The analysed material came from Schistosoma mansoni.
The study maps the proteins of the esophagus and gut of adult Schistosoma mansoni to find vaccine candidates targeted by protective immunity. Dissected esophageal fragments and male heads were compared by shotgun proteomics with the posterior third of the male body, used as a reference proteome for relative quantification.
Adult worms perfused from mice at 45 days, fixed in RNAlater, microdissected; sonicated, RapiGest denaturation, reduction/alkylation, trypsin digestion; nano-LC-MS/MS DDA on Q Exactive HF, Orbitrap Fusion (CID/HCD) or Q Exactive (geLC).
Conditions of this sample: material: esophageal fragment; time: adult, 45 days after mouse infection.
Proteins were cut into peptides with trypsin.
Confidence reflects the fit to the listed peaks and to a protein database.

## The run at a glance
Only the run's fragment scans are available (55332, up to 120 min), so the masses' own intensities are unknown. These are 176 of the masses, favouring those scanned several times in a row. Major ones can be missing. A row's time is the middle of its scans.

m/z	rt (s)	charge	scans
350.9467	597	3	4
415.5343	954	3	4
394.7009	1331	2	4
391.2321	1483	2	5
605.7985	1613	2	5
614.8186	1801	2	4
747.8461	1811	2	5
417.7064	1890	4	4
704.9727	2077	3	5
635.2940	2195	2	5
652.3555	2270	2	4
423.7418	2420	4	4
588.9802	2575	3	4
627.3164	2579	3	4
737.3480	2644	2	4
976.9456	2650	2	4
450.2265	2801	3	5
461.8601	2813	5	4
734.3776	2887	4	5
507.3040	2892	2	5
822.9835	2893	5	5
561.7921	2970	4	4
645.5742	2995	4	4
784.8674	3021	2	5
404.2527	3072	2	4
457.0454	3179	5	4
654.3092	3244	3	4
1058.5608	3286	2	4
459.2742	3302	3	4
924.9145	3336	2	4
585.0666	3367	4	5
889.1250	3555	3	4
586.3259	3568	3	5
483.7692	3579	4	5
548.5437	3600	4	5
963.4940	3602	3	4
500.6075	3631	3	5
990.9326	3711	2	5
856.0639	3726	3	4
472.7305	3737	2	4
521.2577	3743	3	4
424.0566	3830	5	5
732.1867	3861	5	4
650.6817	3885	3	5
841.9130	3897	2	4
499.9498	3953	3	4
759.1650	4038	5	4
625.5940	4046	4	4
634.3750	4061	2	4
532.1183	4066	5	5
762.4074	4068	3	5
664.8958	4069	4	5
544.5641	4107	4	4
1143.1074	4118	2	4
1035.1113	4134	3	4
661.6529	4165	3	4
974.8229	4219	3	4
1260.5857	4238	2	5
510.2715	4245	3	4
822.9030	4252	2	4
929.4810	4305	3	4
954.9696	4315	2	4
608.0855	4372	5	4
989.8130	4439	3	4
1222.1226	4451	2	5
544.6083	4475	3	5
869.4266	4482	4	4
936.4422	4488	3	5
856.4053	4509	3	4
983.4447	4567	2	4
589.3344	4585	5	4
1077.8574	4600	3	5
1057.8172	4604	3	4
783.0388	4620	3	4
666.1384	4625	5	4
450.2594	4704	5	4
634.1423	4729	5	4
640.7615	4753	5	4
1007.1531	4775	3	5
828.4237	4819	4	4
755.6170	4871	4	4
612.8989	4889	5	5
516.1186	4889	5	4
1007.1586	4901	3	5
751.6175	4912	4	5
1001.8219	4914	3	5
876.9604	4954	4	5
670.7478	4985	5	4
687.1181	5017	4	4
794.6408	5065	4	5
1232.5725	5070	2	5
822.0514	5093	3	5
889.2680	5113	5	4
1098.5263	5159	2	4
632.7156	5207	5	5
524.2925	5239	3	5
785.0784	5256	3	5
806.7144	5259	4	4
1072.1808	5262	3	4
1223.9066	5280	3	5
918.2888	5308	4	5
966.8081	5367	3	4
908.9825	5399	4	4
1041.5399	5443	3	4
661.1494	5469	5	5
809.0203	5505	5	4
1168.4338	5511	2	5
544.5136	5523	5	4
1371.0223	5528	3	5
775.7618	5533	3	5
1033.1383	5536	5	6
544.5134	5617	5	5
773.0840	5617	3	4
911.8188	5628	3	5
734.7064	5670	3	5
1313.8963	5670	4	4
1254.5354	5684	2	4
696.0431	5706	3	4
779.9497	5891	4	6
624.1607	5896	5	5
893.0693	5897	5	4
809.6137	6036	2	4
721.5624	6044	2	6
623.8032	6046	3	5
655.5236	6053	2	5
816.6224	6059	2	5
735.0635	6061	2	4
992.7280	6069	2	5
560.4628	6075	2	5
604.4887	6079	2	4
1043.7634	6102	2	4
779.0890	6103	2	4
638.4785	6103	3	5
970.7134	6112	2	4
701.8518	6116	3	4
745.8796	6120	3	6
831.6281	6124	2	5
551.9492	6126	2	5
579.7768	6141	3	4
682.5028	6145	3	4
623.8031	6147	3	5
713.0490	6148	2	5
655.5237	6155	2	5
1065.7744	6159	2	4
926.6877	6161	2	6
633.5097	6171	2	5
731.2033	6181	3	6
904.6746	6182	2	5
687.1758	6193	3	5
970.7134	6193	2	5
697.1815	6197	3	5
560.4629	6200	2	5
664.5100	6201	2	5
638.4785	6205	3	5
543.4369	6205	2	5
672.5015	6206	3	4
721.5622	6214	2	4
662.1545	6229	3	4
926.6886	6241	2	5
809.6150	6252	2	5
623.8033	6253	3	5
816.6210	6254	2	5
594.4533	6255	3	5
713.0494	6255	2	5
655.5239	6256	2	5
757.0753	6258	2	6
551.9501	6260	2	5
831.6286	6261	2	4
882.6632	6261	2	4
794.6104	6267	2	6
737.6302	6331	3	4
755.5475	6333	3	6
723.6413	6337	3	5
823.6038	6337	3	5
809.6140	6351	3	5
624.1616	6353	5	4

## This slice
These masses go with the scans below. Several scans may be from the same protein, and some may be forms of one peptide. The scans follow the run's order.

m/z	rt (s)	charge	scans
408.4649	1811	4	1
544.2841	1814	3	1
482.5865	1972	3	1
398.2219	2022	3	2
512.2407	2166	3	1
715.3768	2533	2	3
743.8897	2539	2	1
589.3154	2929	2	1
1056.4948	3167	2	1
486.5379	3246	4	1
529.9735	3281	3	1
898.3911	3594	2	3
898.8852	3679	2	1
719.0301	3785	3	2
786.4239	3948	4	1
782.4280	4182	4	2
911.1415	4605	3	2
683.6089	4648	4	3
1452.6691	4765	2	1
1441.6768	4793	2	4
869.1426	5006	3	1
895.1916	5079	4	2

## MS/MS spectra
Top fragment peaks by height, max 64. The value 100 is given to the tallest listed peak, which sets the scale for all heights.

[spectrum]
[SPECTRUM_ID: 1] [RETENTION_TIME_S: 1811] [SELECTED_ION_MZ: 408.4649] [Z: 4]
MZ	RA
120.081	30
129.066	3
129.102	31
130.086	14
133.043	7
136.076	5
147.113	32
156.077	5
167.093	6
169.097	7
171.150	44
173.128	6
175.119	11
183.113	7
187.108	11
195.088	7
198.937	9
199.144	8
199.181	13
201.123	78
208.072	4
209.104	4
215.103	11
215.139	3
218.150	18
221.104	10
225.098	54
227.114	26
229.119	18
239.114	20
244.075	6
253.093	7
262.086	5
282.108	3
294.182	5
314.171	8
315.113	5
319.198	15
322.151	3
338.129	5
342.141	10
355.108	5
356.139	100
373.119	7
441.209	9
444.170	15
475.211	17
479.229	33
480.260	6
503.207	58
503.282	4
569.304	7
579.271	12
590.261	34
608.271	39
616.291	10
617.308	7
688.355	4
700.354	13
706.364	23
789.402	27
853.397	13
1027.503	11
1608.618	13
Top candidate: VVDLITHM(+15.99)HKVDHA (0.90)
Protein: Glyceraldehyde-3-phosphate dehydrogenase (P20287)
Marked peaks: 227.114: y2; 342.141: y3; 441.209: y4; 569.304: y5; 706.364: y6; 853.397: y7; 199.144: b2; 314.171: b3; 209.104: y2-H2O; 688.355: y6-H2O; 789.402: y7-CH4SO; 1027.503: y9-CH4SO; 171.150: a2

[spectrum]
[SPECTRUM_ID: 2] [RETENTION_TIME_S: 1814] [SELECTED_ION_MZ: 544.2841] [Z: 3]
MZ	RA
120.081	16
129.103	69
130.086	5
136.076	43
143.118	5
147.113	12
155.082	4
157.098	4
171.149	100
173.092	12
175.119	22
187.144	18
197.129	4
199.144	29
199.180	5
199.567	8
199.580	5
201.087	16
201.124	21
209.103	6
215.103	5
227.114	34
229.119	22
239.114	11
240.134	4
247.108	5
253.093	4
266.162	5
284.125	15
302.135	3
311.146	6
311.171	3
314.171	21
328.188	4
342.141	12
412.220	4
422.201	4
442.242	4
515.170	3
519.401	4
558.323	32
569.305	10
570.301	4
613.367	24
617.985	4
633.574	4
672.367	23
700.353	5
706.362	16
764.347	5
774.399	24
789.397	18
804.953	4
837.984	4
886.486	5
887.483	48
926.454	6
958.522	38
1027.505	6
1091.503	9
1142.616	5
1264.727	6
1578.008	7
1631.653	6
The same neutral mass as scan 1, in a different charge state and at about the same time. The peaks in common include scan 1's b2, b3, y2, y3, y5 and y6.
Top candidate: VVDLITHM(+15.99)HKVDHA (0.99)
Protein: Glyceraldehyde-3-phosphate dehydrogenase (P20287)
Marked peaks: 227.114: y2; 342.141: y3; 569.305: y5; 706.362: y6; 1091.503: y9; 199.144: b2; 314.171: b3; 209.103: y2-H2O; 789.397: y7-CH4SO; 926.454: y8-CH4SO; 1027.505: y9-CH4SO; 171.149: a2; 328.188: int. VDL

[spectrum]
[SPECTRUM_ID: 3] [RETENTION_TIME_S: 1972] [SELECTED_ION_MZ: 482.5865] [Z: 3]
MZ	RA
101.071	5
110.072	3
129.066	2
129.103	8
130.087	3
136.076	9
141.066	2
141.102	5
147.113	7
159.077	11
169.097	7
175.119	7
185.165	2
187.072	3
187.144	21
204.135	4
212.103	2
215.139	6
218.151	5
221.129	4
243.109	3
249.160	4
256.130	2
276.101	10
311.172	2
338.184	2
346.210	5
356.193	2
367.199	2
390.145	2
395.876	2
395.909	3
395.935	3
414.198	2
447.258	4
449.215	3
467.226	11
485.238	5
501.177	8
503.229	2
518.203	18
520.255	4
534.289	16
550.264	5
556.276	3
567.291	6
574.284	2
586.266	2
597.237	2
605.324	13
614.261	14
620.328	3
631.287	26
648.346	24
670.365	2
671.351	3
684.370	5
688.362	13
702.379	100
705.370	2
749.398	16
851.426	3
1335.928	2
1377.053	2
Top candidate: GAM(+15.99)QNIIPASTGAAK (0.99)
Protein: Glyceraldehyde-3-phosphate dehydrogenase (P20287)
Marked peaks: 147.113: y1; 218.151: y2; 346.210: y4; 447.258: y5; 534.289: y6; 605.324: y7; 702.379: y8; 129.066: b2; 276.101: b3; 518.203: b5; 631.287: b6; 129.103: y1-H2O; 130.087: y1-NH3; 684.370: y8-H2O; 212.103: b3-CH4SO; 501.177: b5-NH3; 567.291: b6-CH4SO; 614.261: b6-NH3; 101.071: a2; 141.066: int. AS-H2O; 141.102: int. PA-CO; 159.077: int. AS; 169.097: int. PA; 243.109: int. QN; 256.130: int. PAS; 356.193: int. QNI; 390.145: int. M(+15.99)QN; 414.198: int. PASTG; 485.238: int. PASTGA; 503.229: int. M(+15.99)QNI

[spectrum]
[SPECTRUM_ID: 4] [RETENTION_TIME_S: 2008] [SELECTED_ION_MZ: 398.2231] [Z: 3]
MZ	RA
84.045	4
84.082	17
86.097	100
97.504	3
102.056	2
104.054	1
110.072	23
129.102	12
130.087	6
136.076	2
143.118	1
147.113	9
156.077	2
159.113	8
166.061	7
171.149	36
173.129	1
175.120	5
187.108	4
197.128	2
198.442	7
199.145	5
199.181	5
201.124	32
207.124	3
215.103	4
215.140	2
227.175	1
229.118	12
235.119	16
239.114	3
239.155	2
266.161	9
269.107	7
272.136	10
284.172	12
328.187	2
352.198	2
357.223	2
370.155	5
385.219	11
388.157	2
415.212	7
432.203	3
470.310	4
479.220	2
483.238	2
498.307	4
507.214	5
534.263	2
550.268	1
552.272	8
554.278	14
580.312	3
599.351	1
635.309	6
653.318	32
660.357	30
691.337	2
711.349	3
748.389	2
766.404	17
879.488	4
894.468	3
Top candidate: VVDLITHMHK (0.99)
Protein: Glyceraldehyde-3-phosphate dehydrogenase (P20287)
Marked peaks: 147.113: y1; 284.172: y2; 415.212: y3; 552.272: y4; 653.318: y5; 766.404: y6; 879.488: y7; 199.145: b2; 129.102: y1-H2O; 130.087: y1-NH3; 266.161: y2-H2O; 534.263: y4-H2O; 635.309: y5-H2O; 748.389: y6-H2O; 171.149: a2; 187.108: int. VD-CO; 197.128: int. IT-H2O; 199.181: int. LI-CO; 201.124: int. DL-CO; 215.103: int. VD; 215.140: int. IT; 227.175: int. LI; 229.118: int. DL; 239.114: int. TH; 269.107: int. HM; 328.187: int. VDL; 352.198: int. ITH; 370.155: int. THM; 483.238: int. ITHM; 507.214: int. THMH; 84.082: imm(K-NH3); 86.097: imm(L/I); 104.054: imm(M); 110.072: imm(H)

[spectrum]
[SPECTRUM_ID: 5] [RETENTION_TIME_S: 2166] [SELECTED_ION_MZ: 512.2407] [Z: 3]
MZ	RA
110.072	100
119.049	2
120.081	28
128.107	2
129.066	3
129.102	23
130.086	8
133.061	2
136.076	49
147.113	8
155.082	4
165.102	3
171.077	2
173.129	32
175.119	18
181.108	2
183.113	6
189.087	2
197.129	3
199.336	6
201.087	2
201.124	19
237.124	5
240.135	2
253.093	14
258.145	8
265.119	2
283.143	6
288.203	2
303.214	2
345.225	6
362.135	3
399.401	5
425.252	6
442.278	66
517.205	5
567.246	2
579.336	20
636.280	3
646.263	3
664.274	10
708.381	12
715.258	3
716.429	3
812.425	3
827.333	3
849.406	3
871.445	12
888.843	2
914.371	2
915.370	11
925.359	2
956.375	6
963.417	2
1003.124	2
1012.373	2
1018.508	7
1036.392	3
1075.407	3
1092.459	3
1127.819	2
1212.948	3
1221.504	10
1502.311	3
Top candidate: HDTYFYEHPGLR (0.99)
Protein: Putative immunoglobulin domain superfamily (Sensory guidance protein) (A0A3Q0KT09)
Marked peaks: 175.119: y1; 288.203: y2; 345.225: y3; 442.278: y4; 579.336: y5; 708.381: y6; 871.445: y7; 1018.508: y8; 253.093: b2; 517.205: b4; 664.274: b5; 827.333: b6; 956.375: b7; 425.252: y4-NH3; 646.263: b5-H2O; 636.280: a5; 155.082: int. PG; 237.124: int. TY-CO; 265.119: int. TY; 110.072: imm(H); 120.081: imm(F); 136.076: imm(Y)

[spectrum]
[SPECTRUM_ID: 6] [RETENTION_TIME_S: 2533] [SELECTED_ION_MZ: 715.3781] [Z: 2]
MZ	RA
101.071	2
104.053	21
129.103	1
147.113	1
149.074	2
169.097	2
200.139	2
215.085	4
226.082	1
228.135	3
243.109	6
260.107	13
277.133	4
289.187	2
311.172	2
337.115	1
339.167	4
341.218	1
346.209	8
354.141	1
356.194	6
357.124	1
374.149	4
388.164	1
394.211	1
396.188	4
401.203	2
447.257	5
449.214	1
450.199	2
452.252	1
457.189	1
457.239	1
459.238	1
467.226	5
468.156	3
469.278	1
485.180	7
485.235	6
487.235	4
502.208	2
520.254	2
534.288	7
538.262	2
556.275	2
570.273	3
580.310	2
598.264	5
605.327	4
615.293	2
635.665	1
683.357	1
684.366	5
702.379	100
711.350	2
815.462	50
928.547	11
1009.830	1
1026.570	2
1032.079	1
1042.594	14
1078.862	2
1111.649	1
Relative to scan 3, the neutral mass is about 16.00 Da lighter. The peaks in common include scan 3's y1, y4, y5, y6, y7 and y8. Shifted by that mass: scan 3's b3 to 260.107, b5 to 502.208, b6 to 615.293.
Top candidate: GAMQNIIPASTGAAK (0.99)
Protein: Glyceraldehyde-3-phosphate dehydrogenase (P20287)
Marked peaks: 147.113: y1; 289.187: y3; 346.209: y4; 447.257: y5; 534.288: y6; 605.327: y7; 702.379: y8; 815.462: y9; 928.547: y10; 1042.594: y11; 260.107: b3; 388.164: b4; 502.208: b5; 615.293: b6; 129.103: y1-H2O; 200.139: y2-H2O; 684.366: y8-H2O; 485.180: b5-NH3; 598.264: b6-NH3; 711.350: b7-NH3; 101.071: a2; 169.097: int. PA; 228.135: int. NI; 243.109: int. QN; 341.218: int. NII; 356.194: int. QNI; 374.149: int. MQN; 469.278: int. QNII; 485.235: int. PASTGA; 487.235: int. MQNI; 104.053: imm(M)

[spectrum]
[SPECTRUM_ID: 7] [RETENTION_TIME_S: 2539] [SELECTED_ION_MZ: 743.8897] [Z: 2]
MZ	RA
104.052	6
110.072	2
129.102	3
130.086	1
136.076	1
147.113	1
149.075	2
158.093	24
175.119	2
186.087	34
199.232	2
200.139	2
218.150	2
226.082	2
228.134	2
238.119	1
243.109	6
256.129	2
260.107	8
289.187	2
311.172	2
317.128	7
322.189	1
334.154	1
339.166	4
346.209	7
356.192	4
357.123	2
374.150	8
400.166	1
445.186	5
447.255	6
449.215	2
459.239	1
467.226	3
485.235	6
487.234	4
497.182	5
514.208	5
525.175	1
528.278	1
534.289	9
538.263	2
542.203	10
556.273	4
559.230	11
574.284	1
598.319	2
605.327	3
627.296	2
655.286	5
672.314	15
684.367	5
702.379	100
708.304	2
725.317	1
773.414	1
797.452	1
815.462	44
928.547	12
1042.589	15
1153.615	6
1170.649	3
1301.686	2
Against scan 6, the neutral mass is about 57.02 Da heavier. The peaks in common include scan 6's y4, y5, y6, y7, y8, y9, y10 and y11. Shifted by that mass: scan 6's b3 to 317.128, b4 to 445.186, b5 to 559.230, b6 to 672.314.
Top candidate: (+57.02)-GAMQNIIPASTGAAK (0.70)
Protein: Glyceraldehyde-3-phosphate dehydrogenase (P20287), if the peptide is right
Marked peaks: 147.113: y1; 218.150: y2; 289.187: y3; 346.209: y4; 447.255: y5; 534.289: y6; 605.327: y7; 702.379: y8; 815.462: y9; 928.547: y10; 1042.589: y11; 1170.649: y12; 1301.686: y13; 186.087: b2; 317.128: b3; 445.186: b4; 559.230: b5; 672.314: b6; 129.102: y1-H2O; 130.086: y1-NH3; 200.139: y2-H2O; 684.367: y8-H2O; 797.452: y9-H2O; 1153.615: y12-NH3; 542.203: b5-NH3; 655.286: b6-NH3; 158.093: a2; 228.134: int. NI; 238.119: int. PAS-H2O; 243.109: int. QN; 256.129: int. PAS; 260.107: int. MQ; 356.192: int. QNI; 374.150: int. MQN; 485.235: int. PASTGA; 487.234: int. MQNI; 104.052: imm(M)

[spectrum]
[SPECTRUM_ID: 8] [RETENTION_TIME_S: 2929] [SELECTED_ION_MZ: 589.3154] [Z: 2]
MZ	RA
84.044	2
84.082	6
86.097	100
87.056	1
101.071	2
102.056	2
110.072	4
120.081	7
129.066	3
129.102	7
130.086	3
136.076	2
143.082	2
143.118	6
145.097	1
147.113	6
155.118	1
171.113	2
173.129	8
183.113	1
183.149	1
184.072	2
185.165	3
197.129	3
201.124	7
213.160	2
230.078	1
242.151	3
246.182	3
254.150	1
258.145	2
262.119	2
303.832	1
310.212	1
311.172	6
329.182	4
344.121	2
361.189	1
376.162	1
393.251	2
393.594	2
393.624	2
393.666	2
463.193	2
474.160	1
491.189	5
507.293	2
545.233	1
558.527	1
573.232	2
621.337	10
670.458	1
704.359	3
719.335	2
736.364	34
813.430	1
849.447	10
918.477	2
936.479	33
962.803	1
Top candidate: AGISLN(+0.98)NNFVK (0.65) / AGISLNN(+0.98)NFVK (0.30)
Protein: Glyceraldehyde-3-phosphate dehydrogenase (P20287)
Marked peaks, assuming the first: 147.113: y1; 246.182: y2; 393.251: y3; 507.293: y4; 621.337: y5; 311.172: y5++; 736.364: y6; 849.447: y7; 936.479: y8; 129.066: b2; 242.151: b3; 329.182: b4; 129.102: y1-H2O; 130.086: y1-NH3; 719.335: y6-NH3; 918.477: y8-H2O; 101.071: a2; 143.118: int. GI-CO; 171.113: int. GI; 173.129: int. IS-CO; 183.113: int. IS-H2O; 201.124: int. IS; 230.078: int. N(+0.98)N; 258.145: int. GIS; 262.119: int. NF; 344.121: int. N(+0.98)NN; 361.189: int. NFV; 376.162: int. NNF; 491.189: int. N(+0.98)NNF; 84.082: imm(K-NH3); 86.097: imm(L/I); 87.056: imm(N); 120.081: imm(F)

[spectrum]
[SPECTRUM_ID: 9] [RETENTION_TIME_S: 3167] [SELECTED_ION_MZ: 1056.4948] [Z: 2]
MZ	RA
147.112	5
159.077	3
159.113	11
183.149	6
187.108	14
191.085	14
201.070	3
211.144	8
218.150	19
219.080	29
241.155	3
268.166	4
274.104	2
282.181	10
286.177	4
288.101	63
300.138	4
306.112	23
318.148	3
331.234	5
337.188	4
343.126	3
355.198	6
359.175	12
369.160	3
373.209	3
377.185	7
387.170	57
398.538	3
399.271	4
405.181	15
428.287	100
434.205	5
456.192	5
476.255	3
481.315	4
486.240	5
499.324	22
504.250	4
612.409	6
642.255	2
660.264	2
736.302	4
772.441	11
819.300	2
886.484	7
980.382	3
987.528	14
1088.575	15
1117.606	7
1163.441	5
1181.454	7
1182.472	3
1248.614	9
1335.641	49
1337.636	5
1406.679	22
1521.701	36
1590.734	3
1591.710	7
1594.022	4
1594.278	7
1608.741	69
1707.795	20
Top candidate: SMSVVSN(+0.98)ASC(+57.02)TTNC(+57.02)LAPLAK (0.99)
Protein: Glyceraldehyde-3-phosphate dehydrogenase (P20287)
Marked peaks: 147.112: y1; 218.150: y2; 331.234: y3; 428.287: y4; 499.324: y5; 612.409: y6; 772.441: y7; 886.484: y8; 987.528: y9; 1088.575: y10; 1248.614: y11; 1335.641: y12; 1406.679: y13; 1521.701: y14; 1608.741: y15; 1707.795: y16; 219.080: b2; 306.112: b3; 405.181: b4; 504.250: b5; 1590.734: y15-H2O; 1591.710: y15-NH3; 201.070: b2-H2O; 288.101: b3-H2O; 387.170: b4-H2O; 486.240: b5-H2O; 191.085: a2; 377.185: a4; 476.255: a5; 159.077: int. AS; 159.113: int. SV-CO; 183.149: int. PL-CO; 187.108: int. SV; 211.144: int. PL; 268.166: int. SVV-H2O; 274.104: int. SN(+0.98)A; 282.181: int. LAP; 286.177: int. SVV; 300.138: int. MSV-H2O; 318.148: int. MSV; 373.209: int. SVVS

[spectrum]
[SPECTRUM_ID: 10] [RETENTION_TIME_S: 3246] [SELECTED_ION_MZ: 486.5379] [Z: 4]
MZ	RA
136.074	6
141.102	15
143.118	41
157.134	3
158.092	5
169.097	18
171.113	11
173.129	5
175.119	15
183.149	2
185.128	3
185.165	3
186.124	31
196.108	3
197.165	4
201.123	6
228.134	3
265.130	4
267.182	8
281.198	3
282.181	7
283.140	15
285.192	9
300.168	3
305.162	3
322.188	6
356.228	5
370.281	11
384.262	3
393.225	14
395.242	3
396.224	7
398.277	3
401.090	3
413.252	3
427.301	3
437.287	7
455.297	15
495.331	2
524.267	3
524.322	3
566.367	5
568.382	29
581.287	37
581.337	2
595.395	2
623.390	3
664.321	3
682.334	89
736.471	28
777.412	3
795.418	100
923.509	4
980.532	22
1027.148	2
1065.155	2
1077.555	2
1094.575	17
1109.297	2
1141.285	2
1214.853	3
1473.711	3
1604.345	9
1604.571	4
Top candidate: AVGKVIPALNGKLTGMAFR (0.99)
Protein: Glyceraldehyde-3-phosphate dehydrogenase (P20287)
Marked peaks: 175.119: y1; 322.188: y2; 393.225: y3; 524.267: y4; 581.287: y5; 682.334: y6; 795.418: y7; 923.509: y8; 980.532: y9; 1094.575: y10; 171.113: b2; 228.134: b3; 356.228: b4; 455.297: b5; 568.382: b6; 736.471: b8; 158.092: y1-NH3; 305.162: y2-NH3; 664.321: y6-H2O; 777.412: y7-H2O; 1077.555: y10-NH3; 437.287: b5-H2O; 143.118: a2; 427.301: a5; 141.102: int. PA-CO; 157.134: int. AL-CO; 169.097: int. PA; 185.128: int. AL; 186.124: int. GK; 282.181: int. IPA; 285.192: int. VGK; 300.168: int. NGK; 384.262: int. VGKV; 396.224: int. PALN; 398.277: int. GKVI; 413.252: int. LNGK; 581.337: int. PALNGK

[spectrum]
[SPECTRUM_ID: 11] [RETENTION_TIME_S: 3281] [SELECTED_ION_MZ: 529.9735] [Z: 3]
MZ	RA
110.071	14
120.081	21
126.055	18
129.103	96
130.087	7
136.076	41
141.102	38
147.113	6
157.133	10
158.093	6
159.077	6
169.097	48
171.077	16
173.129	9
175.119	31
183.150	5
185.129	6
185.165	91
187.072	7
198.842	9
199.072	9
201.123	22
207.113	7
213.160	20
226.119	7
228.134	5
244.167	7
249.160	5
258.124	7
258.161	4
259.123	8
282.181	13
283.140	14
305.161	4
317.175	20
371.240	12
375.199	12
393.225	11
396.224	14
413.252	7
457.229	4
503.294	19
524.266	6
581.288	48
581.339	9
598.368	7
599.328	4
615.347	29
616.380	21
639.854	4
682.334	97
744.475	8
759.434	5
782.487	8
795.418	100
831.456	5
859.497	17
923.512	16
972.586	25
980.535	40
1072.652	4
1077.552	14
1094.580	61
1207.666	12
Against scan 10, the neutral mass is about 355.22 Da lighter. Recurring here: scan 10's y3, y4, y5, y6, y7, y8, y9 and y10. Shifted by that mass: scan 10's b6 to 213.160 (b2 here).
Top candidate: VIPALNGKLTGMAFR (0.99)
Protein: Glyceraldehyde-3-phosphate dehydrogenase (P20287)
Marked peaks: 175.119: y1; 393.225: y3; 524.266: y4; 581.288: y5; 682.334: y6; 795.418: y7; 923.512: y8; 980.535: y9; 1094.580: y10; 1207.666: y11; 639.854: y12++; 213.160: b2; 158.093: y1-NH3; 305.161: y2-NH3; 1077.552: y10-NH3; 185.165: a2; 141.102: int. PA-CO; 157.133: int. AL-CO; 159.077: int. TG; 169.097: int. PA; 185.129: int. AL; 228.134: int. LN; 282.181: int. IPA; 396.224: int. PALN; 413.252: int. LNGK; 581.339: int. PALNGK; 120.081: imm(F)

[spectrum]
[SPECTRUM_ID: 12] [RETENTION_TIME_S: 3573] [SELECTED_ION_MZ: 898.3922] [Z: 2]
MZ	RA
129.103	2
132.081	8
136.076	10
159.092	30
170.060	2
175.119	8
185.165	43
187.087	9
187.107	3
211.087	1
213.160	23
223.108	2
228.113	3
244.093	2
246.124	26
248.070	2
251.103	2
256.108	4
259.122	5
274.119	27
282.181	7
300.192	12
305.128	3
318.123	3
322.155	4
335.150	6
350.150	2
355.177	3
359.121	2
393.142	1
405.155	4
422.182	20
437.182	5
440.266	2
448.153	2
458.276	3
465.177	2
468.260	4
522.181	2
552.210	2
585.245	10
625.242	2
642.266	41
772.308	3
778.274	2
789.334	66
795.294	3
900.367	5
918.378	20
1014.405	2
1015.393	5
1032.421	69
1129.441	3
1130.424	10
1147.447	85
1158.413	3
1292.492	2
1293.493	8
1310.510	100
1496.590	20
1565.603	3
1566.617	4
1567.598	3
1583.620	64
Top candidate: LVSWYDNEFGYSC(+57.02)R (0.99)
Protein: Glyceraldehyde-3-phosphate dehydrogenase (P20287)
Marked peaks: 175.119: y1; 335.150: y2; 422.182: y3; 585.245: y4; 642.266: y5; 789.334: y6; 918.378: y7; 1032.421: y8; 1147.447: y9; 1310.510: y10; 1496.590: y11; 1583.620: y12; 213.160: b2; 300.192: b3; 318.123: y2-NH3; 405.155: y3-NH3; 625.242: y5-NH3; 772.308: y6-NH3; 900.367: y7-H2O; 1014.405: y8-H2O; 1015.393: y8-NH3; 1129.441: y9-H2O; 1130.424: y9-NH3; 1292.492: y10-H2O; 1293.493: y10-NH3; 1565.603: y12-H2O; 282.181: b3-H2O; 468.260: b4-H2O; 185.165: a2; 187.107: int. VS; 223.108: int. YS-CO; 244.093: int. NE; 246.124: int. SW-CO; 248.070: int. SC(+57.02); 251.103: int. YS; 256.108: int. SW-H2O; 274.119: int. SW; 322.155: int. WY-CO; 350.150: int. WY; 359.121: int. DNE; 393.142: int. YDN; 437.182: int. SWY; 465.177: int. WYD; 522.181: int. YDNE; 552.210: int. SWYD; 136.076: imm(Y); 159.092: imm(W); 1566.617: y12-H2O M+1

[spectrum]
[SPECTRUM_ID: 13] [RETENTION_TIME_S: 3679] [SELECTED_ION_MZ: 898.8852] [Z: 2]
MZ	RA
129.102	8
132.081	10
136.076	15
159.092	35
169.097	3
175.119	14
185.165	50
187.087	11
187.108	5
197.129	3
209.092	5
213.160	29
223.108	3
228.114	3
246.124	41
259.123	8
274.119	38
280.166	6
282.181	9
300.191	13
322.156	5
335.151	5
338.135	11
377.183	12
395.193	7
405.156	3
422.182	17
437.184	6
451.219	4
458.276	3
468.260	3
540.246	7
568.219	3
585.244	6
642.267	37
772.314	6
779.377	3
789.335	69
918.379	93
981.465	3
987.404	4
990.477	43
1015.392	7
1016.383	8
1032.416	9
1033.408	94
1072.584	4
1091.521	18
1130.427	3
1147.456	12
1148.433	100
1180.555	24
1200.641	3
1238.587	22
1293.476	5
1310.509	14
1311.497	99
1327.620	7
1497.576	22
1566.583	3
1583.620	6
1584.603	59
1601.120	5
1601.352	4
Relative to scan 12, this peptide measures about 0.99 Da heavier. Shared peaks include scan 12's b3, y1, y2, y3, y4, y5, y6 and y7. Moved by the same mass: scan 12's y8 to 1033.408, y9 to 1148.433, y10 to 1311.497, y11 to 1497.576, y12 to 1584.603.
Top candidate: LVSWYDN(+0.98)EFGYSC(+57.02)R (0.99)
Protein: Glyceraldehyde-3-phosphate dehydrogenase (P20287)
Marked peaks: 175.119: y1; 335.151: y2; 422.182: y3; 585.244: y4; 642.267: y5; 789.335: y6; 918.379: y7; 1033.408: y8; 1148.433: y9; 1311.497: y10; 1497.576: y11; 1584.603: y12; 213.160: b2; 300.191: b3; 405.156: y3-NH3; 568.219: y4-NH3; 772.314: y6-NH3; 1015.392: y8-H2O; 1016.383: y8-NH3; 1130.427: y9-H2O; 1293.476: y10-H2O; 282.181: b3-H2O; 468.260: b4-H2O; 185.165: a2; 169.097: int. VS-H2O; 187.108: int. VS; 246.124: int. SW-CO; 274.119: int. SW; 437.184: int. SWY; 136.076: imm(Y); 159.092: imm(W)

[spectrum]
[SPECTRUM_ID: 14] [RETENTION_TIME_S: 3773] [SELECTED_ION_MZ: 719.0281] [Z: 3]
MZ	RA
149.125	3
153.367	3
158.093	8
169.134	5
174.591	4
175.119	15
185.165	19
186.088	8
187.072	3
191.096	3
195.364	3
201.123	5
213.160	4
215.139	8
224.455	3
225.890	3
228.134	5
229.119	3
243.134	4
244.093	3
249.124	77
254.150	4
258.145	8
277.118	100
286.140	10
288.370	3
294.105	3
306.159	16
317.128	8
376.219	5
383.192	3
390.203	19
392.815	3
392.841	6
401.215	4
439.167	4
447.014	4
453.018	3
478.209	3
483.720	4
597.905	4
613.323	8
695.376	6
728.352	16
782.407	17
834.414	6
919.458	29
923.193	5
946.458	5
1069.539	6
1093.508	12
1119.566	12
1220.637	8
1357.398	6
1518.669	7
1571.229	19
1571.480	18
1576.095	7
Top candidate: FEIVEGLM(+15.99)TTVHSFTATQK (0.90)
Protein: Glyceraldehyde-3-phosphate dehydrogenase (P20287)
Marked peaks: 376.219: y3; 695.376: y6; 782.407: y7; 919.458: y8; 1119.566: y10; 1220.637: y11; 277.118: b2; 390.203: b3; 258.145: y2-NH3; 383.192: y7-NH3++; 249.124: a2; 185.165: int. IV-CO; 187.072: int. EG; 201.123: int. TV; 213.160: int. IV; 215.139: int. EI-CO; 229.119: int. VE; 243.134: int. EI; 286.140: int. VEG

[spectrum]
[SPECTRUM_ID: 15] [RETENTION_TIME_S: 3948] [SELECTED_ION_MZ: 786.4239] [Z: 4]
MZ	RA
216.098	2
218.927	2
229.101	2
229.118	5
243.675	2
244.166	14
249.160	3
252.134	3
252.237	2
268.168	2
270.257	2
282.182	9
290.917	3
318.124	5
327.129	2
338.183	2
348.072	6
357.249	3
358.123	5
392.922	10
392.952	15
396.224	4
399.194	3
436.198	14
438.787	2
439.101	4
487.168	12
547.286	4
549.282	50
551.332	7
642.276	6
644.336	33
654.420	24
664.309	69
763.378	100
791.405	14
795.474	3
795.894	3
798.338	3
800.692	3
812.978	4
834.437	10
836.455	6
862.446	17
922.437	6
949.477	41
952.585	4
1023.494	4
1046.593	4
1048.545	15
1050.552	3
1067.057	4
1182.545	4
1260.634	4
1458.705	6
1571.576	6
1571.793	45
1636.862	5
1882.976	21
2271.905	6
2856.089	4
Top candidate: VIPALNGKLTGM(+15.99)AFRVPTPDVSVVDLTC(+57.02)R (0.90)
Protein: Glyceraldehyde-3-phosphate dehydrogenase (P20287)
Marked peaks: 436.198: y3; 549.282: y4; 664.309: y5; 763.378: y6; 862.446: y7; 949.477: y8; 1048.545: y9; 1260.634: y11; 318.124: y2-NH3; 229.118: int. DL; 282.182: int. IPA; 396.224: int. PALN
Probable co-eluting peptide: KDLYSNIVLSGGSTMFPGISDR (3+), giving 547.286: y5; 644.336: y6; 791.405: y7; 834.437: b7; 1023.494: y9; 1046.593: b9

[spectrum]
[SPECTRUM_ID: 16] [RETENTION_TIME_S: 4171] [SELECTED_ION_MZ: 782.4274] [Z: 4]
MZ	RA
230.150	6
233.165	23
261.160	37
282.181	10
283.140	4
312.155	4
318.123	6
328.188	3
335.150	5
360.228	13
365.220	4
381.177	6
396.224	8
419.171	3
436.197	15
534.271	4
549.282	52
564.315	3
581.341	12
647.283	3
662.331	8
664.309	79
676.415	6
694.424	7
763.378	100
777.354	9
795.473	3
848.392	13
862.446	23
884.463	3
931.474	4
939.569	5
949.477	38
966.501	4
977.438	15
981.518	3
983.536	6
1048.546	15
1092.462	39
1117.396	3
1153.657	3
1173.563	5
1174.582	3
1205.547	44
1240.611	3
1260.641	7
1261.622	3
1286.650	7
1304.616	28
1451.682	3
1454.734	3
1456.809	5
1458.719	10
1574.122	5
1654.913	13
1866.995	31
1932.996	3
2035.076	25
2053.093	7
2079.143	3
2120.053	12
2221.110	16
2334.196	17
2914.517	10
Compared with scan 15, the neutral mass is about 15.99 Da lighter. Recurring here: that scan's y3, y4, y5, y6, y7, y8 and y9.
Top candidate: VIPALNGKLTGMAFRVPTPDVSVVDLTC(+57.02)R (0.99)
Protein: Glyceraldehyde-3-phosphate dehydrogenase (P20287)
Marked peaks: 335.150: y2; 436.197: y3; 549.282: y4; 664.309: y5; 763.378: y6; 862.446: y7; 949.477: y8; 1048.546: y9; 1458.719: y13; 966.501: y17++; 2120.053: y19; 2221.110: y20; 2334.196: y21; 2914.517: y27; 2079.143: b20; 318.123: y2-NH3; 419.171: y3-NH3; 647.283: y5-NH3; 931.474: y8-H2O; 282.181: int. IPA; 312.155: int. PDV; 328.188: int. VDL; 396.224: int. PALN; 581.341: int. PALNGK
Probable co-eluting peptide: IFVLDEADQMLDR (2+), giving 261.160: b2; 360.228: b3; 534.271: y4; 662.331: y5; 777.354: y6; 848.392: y7; 977.438: y8; 1092.462: y9; 1205.547: y10; 1304.616: y11; 1451.682: y12

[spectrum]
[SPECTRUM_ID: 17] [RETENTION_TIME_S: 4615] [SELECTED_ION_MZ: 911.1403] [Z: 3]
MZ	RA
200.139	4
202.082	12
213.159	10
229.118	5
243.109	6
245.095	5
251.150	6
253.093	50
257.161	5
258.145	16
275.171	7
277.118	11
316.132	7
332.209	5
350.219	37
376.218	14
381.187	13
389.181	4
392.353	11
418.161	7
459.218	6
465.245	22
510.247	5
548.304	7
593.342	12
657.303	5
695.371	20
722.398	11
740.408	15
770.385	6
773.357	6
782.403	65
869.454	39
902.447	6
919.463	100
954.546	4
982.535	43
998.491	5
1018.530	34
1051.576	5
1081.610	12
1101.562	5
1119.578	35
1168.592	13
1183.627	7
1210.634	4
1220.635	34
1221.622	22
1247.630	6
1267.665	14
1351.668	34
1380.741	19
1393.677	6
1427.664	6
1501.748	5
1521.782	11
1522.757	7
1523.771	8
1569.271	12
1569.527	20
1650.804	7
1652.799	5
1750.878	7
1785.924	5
Compared with scan 14, this peptide measures about 576.34 Da heavier. The peaks in common include that scan's y3, y6, y7, y8, y10 and y11.
Top candidate: VIHDKFEIVEGLMTTVHSFTATQK (0.99)
Protein: Glyceraldehyde-3-phosphate dehydrogenase (P20287)
Marked peaks: 275.171: y2; 376.218: y3; 548.304: y5; 695.371: y6; 782.403: y7; 919.463: y8; 1018.530: y9; 1119.578: y10; 1220.635: y11; 1351.668: y12; 1521.782: y14; 1650.804: y15; 213.159: b2; 350.219: b3; 465.245: b4; 593.342: b5; 740.408: b6; 869.454: b7; 982.535: b8; 1081.610: b9; 1210.634: b10; 1267.665: b11; 1380.741: b12; 257.161: y2-H2O; 258.145: y2-NH3; 1101.562: y10-H2O; 332.209: b3-H2O; 722.398: b6-H2O; 954.546: a8; 229.118: int. VE; 251.150: int. IH; 253.093: int. HD; 277.118: int. FE; 381.187: int. HDK

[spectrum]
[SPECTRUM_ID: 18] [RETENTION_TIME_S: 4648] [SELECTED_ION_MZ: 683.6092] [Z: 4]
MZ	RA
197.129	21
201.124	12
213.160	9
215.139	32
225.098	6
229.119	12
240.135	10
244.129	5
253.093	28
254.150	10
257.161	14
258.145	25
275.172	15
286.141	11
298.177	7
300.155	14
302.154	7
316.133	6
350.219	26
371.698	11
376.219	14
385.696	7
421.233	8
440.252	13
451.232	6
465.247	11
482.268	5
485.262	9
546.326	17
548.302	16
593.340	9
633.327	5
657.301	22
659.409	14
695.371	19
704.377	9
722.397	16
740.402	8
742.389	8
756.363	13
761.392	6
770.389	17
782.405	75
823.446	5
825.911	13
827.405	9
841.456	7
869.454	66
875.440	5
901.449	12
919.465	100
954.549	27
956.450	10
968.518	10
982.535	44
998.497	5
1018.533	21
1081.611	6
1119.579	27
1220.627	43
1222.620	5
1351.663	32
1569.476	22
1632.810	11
The same neutral mass as scan 17, in a different charge state. Recurring here: that scan's y5, y6, y7, y8, y9, y10, y11 and y12.
Top candidate: VIHDKFEIVEGLMTTVHSFTATQK (0.99)
Protein: Glyceraldehyde-3-phosphate dehydrogenase (P20287)
Marked peaks: 275.172: y2; 376.219: y3; 548.302: y5; 695.371: y6; 782.405: y7; 919.465: y8; 1018.533: y9; 1119.579: y10; 1220.627: y11; 1351.663: y12; 451.232: y12+++; 761.392: y14++; 825.911: y15++; 875.440: y16++; 213.160: b2; 350.219: b3; 465.247: b4; 593.340: b5; 740.402: b6; 869.454: b7; 982.535: b8; 1081.611: b9; 257.161: y2-H2O; 258.145: y2-NH3; 901.449: y8-H2O; 1632.810: y15-H2O; 722.397: b6-H2O; 841.456: a7; 201.124: int. TV; 225.098: int. HS; 229.119: int. VE; 244.129: int. DK; 253.093: int. HD; 286.141: int. VEG; 300.155: int. EGL; 302.154: int. GLM

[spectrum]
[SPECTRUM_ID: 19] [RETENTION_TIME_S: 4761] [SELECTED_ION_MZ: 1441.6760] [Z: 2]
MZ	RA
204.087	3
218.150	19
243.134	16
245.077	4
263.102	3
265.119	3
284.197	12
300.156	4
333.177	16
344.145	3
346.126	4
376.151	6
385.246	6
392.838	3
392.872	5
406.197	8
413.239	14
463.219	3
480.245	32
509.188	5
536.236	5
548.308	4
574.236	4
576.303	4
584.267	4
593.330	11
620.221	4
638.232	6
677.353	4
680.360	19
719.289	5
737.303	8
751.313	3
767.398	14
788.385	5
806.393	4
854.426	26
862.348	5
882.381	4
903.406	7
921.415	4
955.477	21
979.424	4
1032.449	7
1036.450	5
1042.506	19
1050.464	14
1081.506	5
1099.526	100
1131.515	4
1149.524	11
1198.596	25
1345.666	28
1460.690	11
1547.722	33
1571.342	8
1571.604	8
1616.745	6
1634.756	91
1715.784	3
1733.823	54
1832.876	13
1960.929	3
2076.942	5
Top candidate: GILEYTEDEVVSSDFVGSTSSSIFDAK (0.99)
Protein: Glyceraldehyde-3-phosphate dehydrogenase (P20287)
Marked peaks: 218.150: y2; 333.177: y3; 480.245: y4; 593.330: y5; 680.360: y6; 767.398: y7; 854.426: y8; 955.477: y9; 1042.506: y10; 1099.526: y11; 1198.596: y12; 1345.666: y13; 1460.690: y14; 1547.722: y15; 1634.756: y16; 1733.823: y17; 1832.876: y18; 284.197: b3; 413.239: b4; 576.303: b5; 677.353: b6; 806.393: b7; 921.415: b8; 1050.464: b9; 1149.524: b10; 463.219: y4-NH3; 1081.506: y11-H2O; 1616.745: y16-H2O; 788.385: b7-H2O; 903.406: b8-H2O; 1032.449: b9-H2O; 1131.515: b10-H2O; 385.246: a4; 548.308: a5; 243.134: int. LE; 245.077: int. ED; 263.102: int. DF; 265.119: int. YT; 344.145: int. DEV; 346.126: int. TED; 406.197: int. LEY; 509.188: int. YTED

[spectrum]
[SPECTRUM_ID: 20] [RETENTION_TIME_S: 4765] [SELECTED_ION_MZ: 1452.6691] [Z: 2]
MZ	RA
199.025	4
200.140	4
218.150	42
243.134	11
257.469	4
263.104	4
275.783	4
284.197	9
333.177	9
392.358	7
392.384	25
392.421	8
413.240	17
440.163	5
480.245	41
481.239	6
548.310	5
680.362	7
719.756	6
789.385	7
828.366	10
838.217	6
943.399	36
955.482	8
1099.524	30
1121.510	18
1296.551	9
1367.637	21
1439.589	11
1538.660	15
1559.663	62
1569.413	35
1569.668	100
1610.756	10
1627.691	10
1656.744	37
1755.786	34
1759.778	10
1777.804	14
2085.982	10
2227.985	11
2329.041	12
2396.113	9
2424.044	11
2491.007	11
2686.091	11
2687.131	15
Against scan 19, the neutral mass is about 21.99 Da heavier. The peaks in common include scan 19's b3, b4, y2, y3, y4, y6, y9 and y11. Shifted by that mass: scan 19's y16 to 1656.744, y17 to 1755.786.
Top candidate: GILEYTEDEVVSSDFVGSTSSSIFDAK, carrying a sodium ion in place of a proton (+21.982 Da) at an undetermined site (0.90)
Protein: Glyceraldehyde-3-phosphate dehydrogenase (P20287)
Marked peaks: 218.150: y2; 333.177: y3; 480.245: y4; 680.362: y6; 955.482: y9; 1099.524: y11; 1656.744: y16; 1755.786: y17; 2227.985: y21; 2329.041: y22; 284.197: b3; 413.240: b4; 1559.663: b14; 200.140: y2-H2O; 243.134: int. LE; 263.104: int. FD

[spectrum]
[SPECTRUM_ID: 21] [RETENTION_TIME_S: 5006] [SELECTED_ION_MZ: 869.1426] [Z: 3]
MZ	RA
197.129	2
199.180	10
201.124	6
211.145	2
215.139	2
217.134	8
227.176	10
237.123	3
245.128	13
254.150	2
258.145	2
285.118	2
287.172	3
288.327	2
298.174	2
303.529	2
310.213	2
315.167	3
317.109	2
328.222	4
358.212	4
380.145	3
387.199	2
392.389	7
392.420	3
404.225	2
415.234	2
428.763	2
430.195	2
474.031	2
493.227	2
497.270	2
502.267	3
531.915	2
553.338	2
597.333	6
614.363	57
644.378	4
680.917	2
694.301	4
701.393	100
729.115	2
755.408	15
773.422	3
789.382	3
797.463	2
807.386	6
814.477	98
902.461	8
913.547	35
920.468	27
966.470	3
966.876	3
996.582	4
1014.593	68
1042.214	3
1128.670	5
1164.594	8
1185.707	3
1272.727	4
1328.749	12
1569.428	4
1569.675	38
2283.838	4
Top candidate: LLTYDSNIPFIGSGITVLSPLTQR (0.90)
Protein: Putative immunoglobulin domain superfamily (Sensory guidance protein) (A0A3Q0KT09)
Marked peaks: 404.225: y3; 614.363: y5; 701.393: y6; 814.477: y7; 913.547: y8; 1014.593: y9; 1328.749: y13; 227.176: b2; 328.222: b3; 807.386: b7; 920.468: b8; 1164.594: b10; 387.199: y3-NH3; 597.333: y5-NH3; 996.582: y9-H2O; 310.213: b3-H2O; 789.382: b7-H2O; 902.461: b8-H2O; 199.180: a2; 197.129: int. LT-H2O; 201.124: int. TV; 211.145: int. IP; 215.139: int. LT; 217.134: int. PF-CO; 245.128: int. PF; 258.145: int. IGS; 298.174: int. LSP; 315.167: int. SNI; 317.109: int. DSN; 358.212: int. IPF; 380.145: int. TYD; 415.234: int. PFIG; 430.195: int. DSNI; 493.227: int. LTYD; 502.267: int. PFIGS

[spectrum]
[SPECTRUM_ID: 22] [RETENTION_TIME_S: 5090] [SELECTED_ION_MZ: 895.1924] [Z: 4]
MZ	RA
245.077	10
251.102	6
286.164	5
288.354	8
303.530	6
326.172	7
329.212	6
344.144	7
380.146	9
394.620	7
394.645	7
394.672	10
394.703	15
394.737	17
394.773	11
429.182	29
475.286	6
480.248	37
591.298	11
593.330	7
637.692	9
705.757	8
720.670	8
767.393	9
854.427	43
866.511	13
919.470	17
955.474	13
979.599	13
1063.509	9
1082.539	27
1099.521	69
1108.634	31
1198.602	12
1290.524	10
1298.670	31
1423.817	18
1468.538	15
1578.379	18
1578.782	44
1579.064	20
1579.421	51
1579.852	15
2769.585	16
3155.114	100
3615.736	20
Relative to scan 19, this peptide measures about 695.40 Da heavier. Shared peaks include scan 19's y4, y5, y7, y8, y9, y11 and y12. Shifted by that mass: that scan's b3 to 979.599 (b11 here), b4 to 1108.634 (b12 here).
Top candidate: AAASGPLKGILEYTEDEVVSSDFVGSTSSSIFDAK (0.90)
Protein: Glyceraldehyde-3-phosphate dehydrogenase (P20287)
Marked peaks: 480.248: y4; 593.330: y5; 767.393: y7; 854.427: y8; 955.474: y9; 1099.521: y11; 1198.602: y12; 866.511: b10; 979.599: b11; 1108.634: b12; 591.298: y12-NH3++; 344.144: int. DEV

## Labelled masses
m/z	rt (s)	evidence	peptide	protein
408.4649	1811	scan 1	VVDLITHM(+15.99)HKVDHA	Glyceraldehyde-3-phosphate dehydrogenase (P20287)
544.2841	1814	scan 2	VVDLITHM(+15.99)HKVDHA	Glyceraldehyde-3-phosphate dehydrogenase (P20287)
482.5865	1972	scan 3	GAM(+15.99)QNIIPASTGAAK	Glyceraldehyde-3-phosphate dehydrogenase (P20287)
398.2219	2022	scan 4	VVDLITHMHK	Glyceraldehyde-3-phosphate dehydrogenase (P20287)
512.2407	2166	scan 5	HDTYFYEHPGLR	Putative immunoglobulin domain superfamily (Sensory guidance protein) (A0A3Q0KT09)
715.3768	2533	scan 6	GAMQNIIPASTGAAK	Glyceraldehyde-3-phosphate dehydrogenase (P20287)
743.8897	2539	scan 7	(+57.02)-GAMQNIIPASTGAAK (uncertain)	Glyceraldehyde-3-phosphate dehydrogenase (P20287), if the peptide is right
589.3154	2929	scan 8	AGISLN(+0.98)NNFVK (site uncertain)	Glyceraldehyde-3-phosphate dehydrogenase (P20287)
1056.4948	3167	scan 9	SMSVVSN(+0.98)ASC(+57.02)TTNC(+57.02)LAPLAK	Glyceraldehyde-3-phosphate dehydrogenase (P20287)
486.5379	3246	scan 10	AVGKVIPALNGKLTGMAFR	Glyceraldehyde-3-phosphate dehydrogenase (P20287)
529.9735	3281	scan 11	VIPALNGKLTGMAFR	Glyceraldehyde-3-phosphate dehydrogenase (P20287)
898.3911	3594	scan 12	LVSWYDNEFGYSC(+57.02)R	Glyceraldehyde-3-phosphate dehydrogenase (P20287)
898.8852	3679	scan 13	LVSWYDN(+0.98)EFGYSC(+57.02)R	Glyceraldehyde-3-phosphate dehydrogenase (P20287)
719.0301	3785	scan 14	FEIVEGLM(+15.99)TTVHSFTATQK	Glyceraldehyde-3-phosphate dehydrogenase (P20287)
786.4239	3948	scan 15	VIPALNGKLTGM(+15.99)AFRVPTPDVSVVDLTC(+57.02)R	Glyceraldehyde-3-phosphate dehydrogenase (P20287)
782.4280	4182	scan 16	VIPALNGKLTGMAFRVPTPDVSVVDLTC(+57.02)R	Glyceraldehyde-3-phosphate dehydrogenase (P20287)
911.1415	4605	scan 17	VIHDKFEIVEGLMTTVHSFTATQK	Glyceraldehyde-3-phosphate dehydrogenase (P20287)
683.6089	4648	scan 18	VIHDKFEIVEGLMTTVHSFTATQK	Glyceraldehyde-3-phosphate dehydrogenase (P20287)
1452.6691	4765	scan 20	GILEYTEDEVVSSDFVGSTSSSIFDAK and a sodium ion in place of a proton (+21.982 Da), position not fixed by the fragments	Glyceraldehyde-3-phosphate dehydrogenase (P20287)
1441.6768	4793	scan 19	GILEYTEDEVVSSDFVGSTSSSIFDAK	Glyceraldehyde-3-phosphate dehydrogenase (P20287)
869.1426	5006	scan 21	LLTYDSNIPFIGSGITVLSPLTQR	Putative immunoglobulin domain superfamily (Sensory guidance protein) (A0A3Q0KT09)
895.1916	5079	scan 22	AAASGPLKGILEYTEDEVVSSDFVGSTSSSIFDAK	Glyceraldehyde-3-phosphate dehydrogenase (P20287)

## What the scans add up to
- Scans 1, 2, 3, 4, 6, 8, 9, 10, 11, 12, 13, 14, 15, 16, 17, 18, 19, 20 and 22: 13 peptides of Glyceraldehyde-3-phosphate dehydrogenase (P20287). These scans cover residues 144-187, 202-249 and 265-338 of its 338 residues. Scan 7 may belong here too.
- Scans 5 and 21: 2 peptides of Putative immunoglobulin domain superfamily (Sensory guidance protein) (A0A3Q0KT09). These scans cover residues 35-46 and 304-327 of its 806 residues.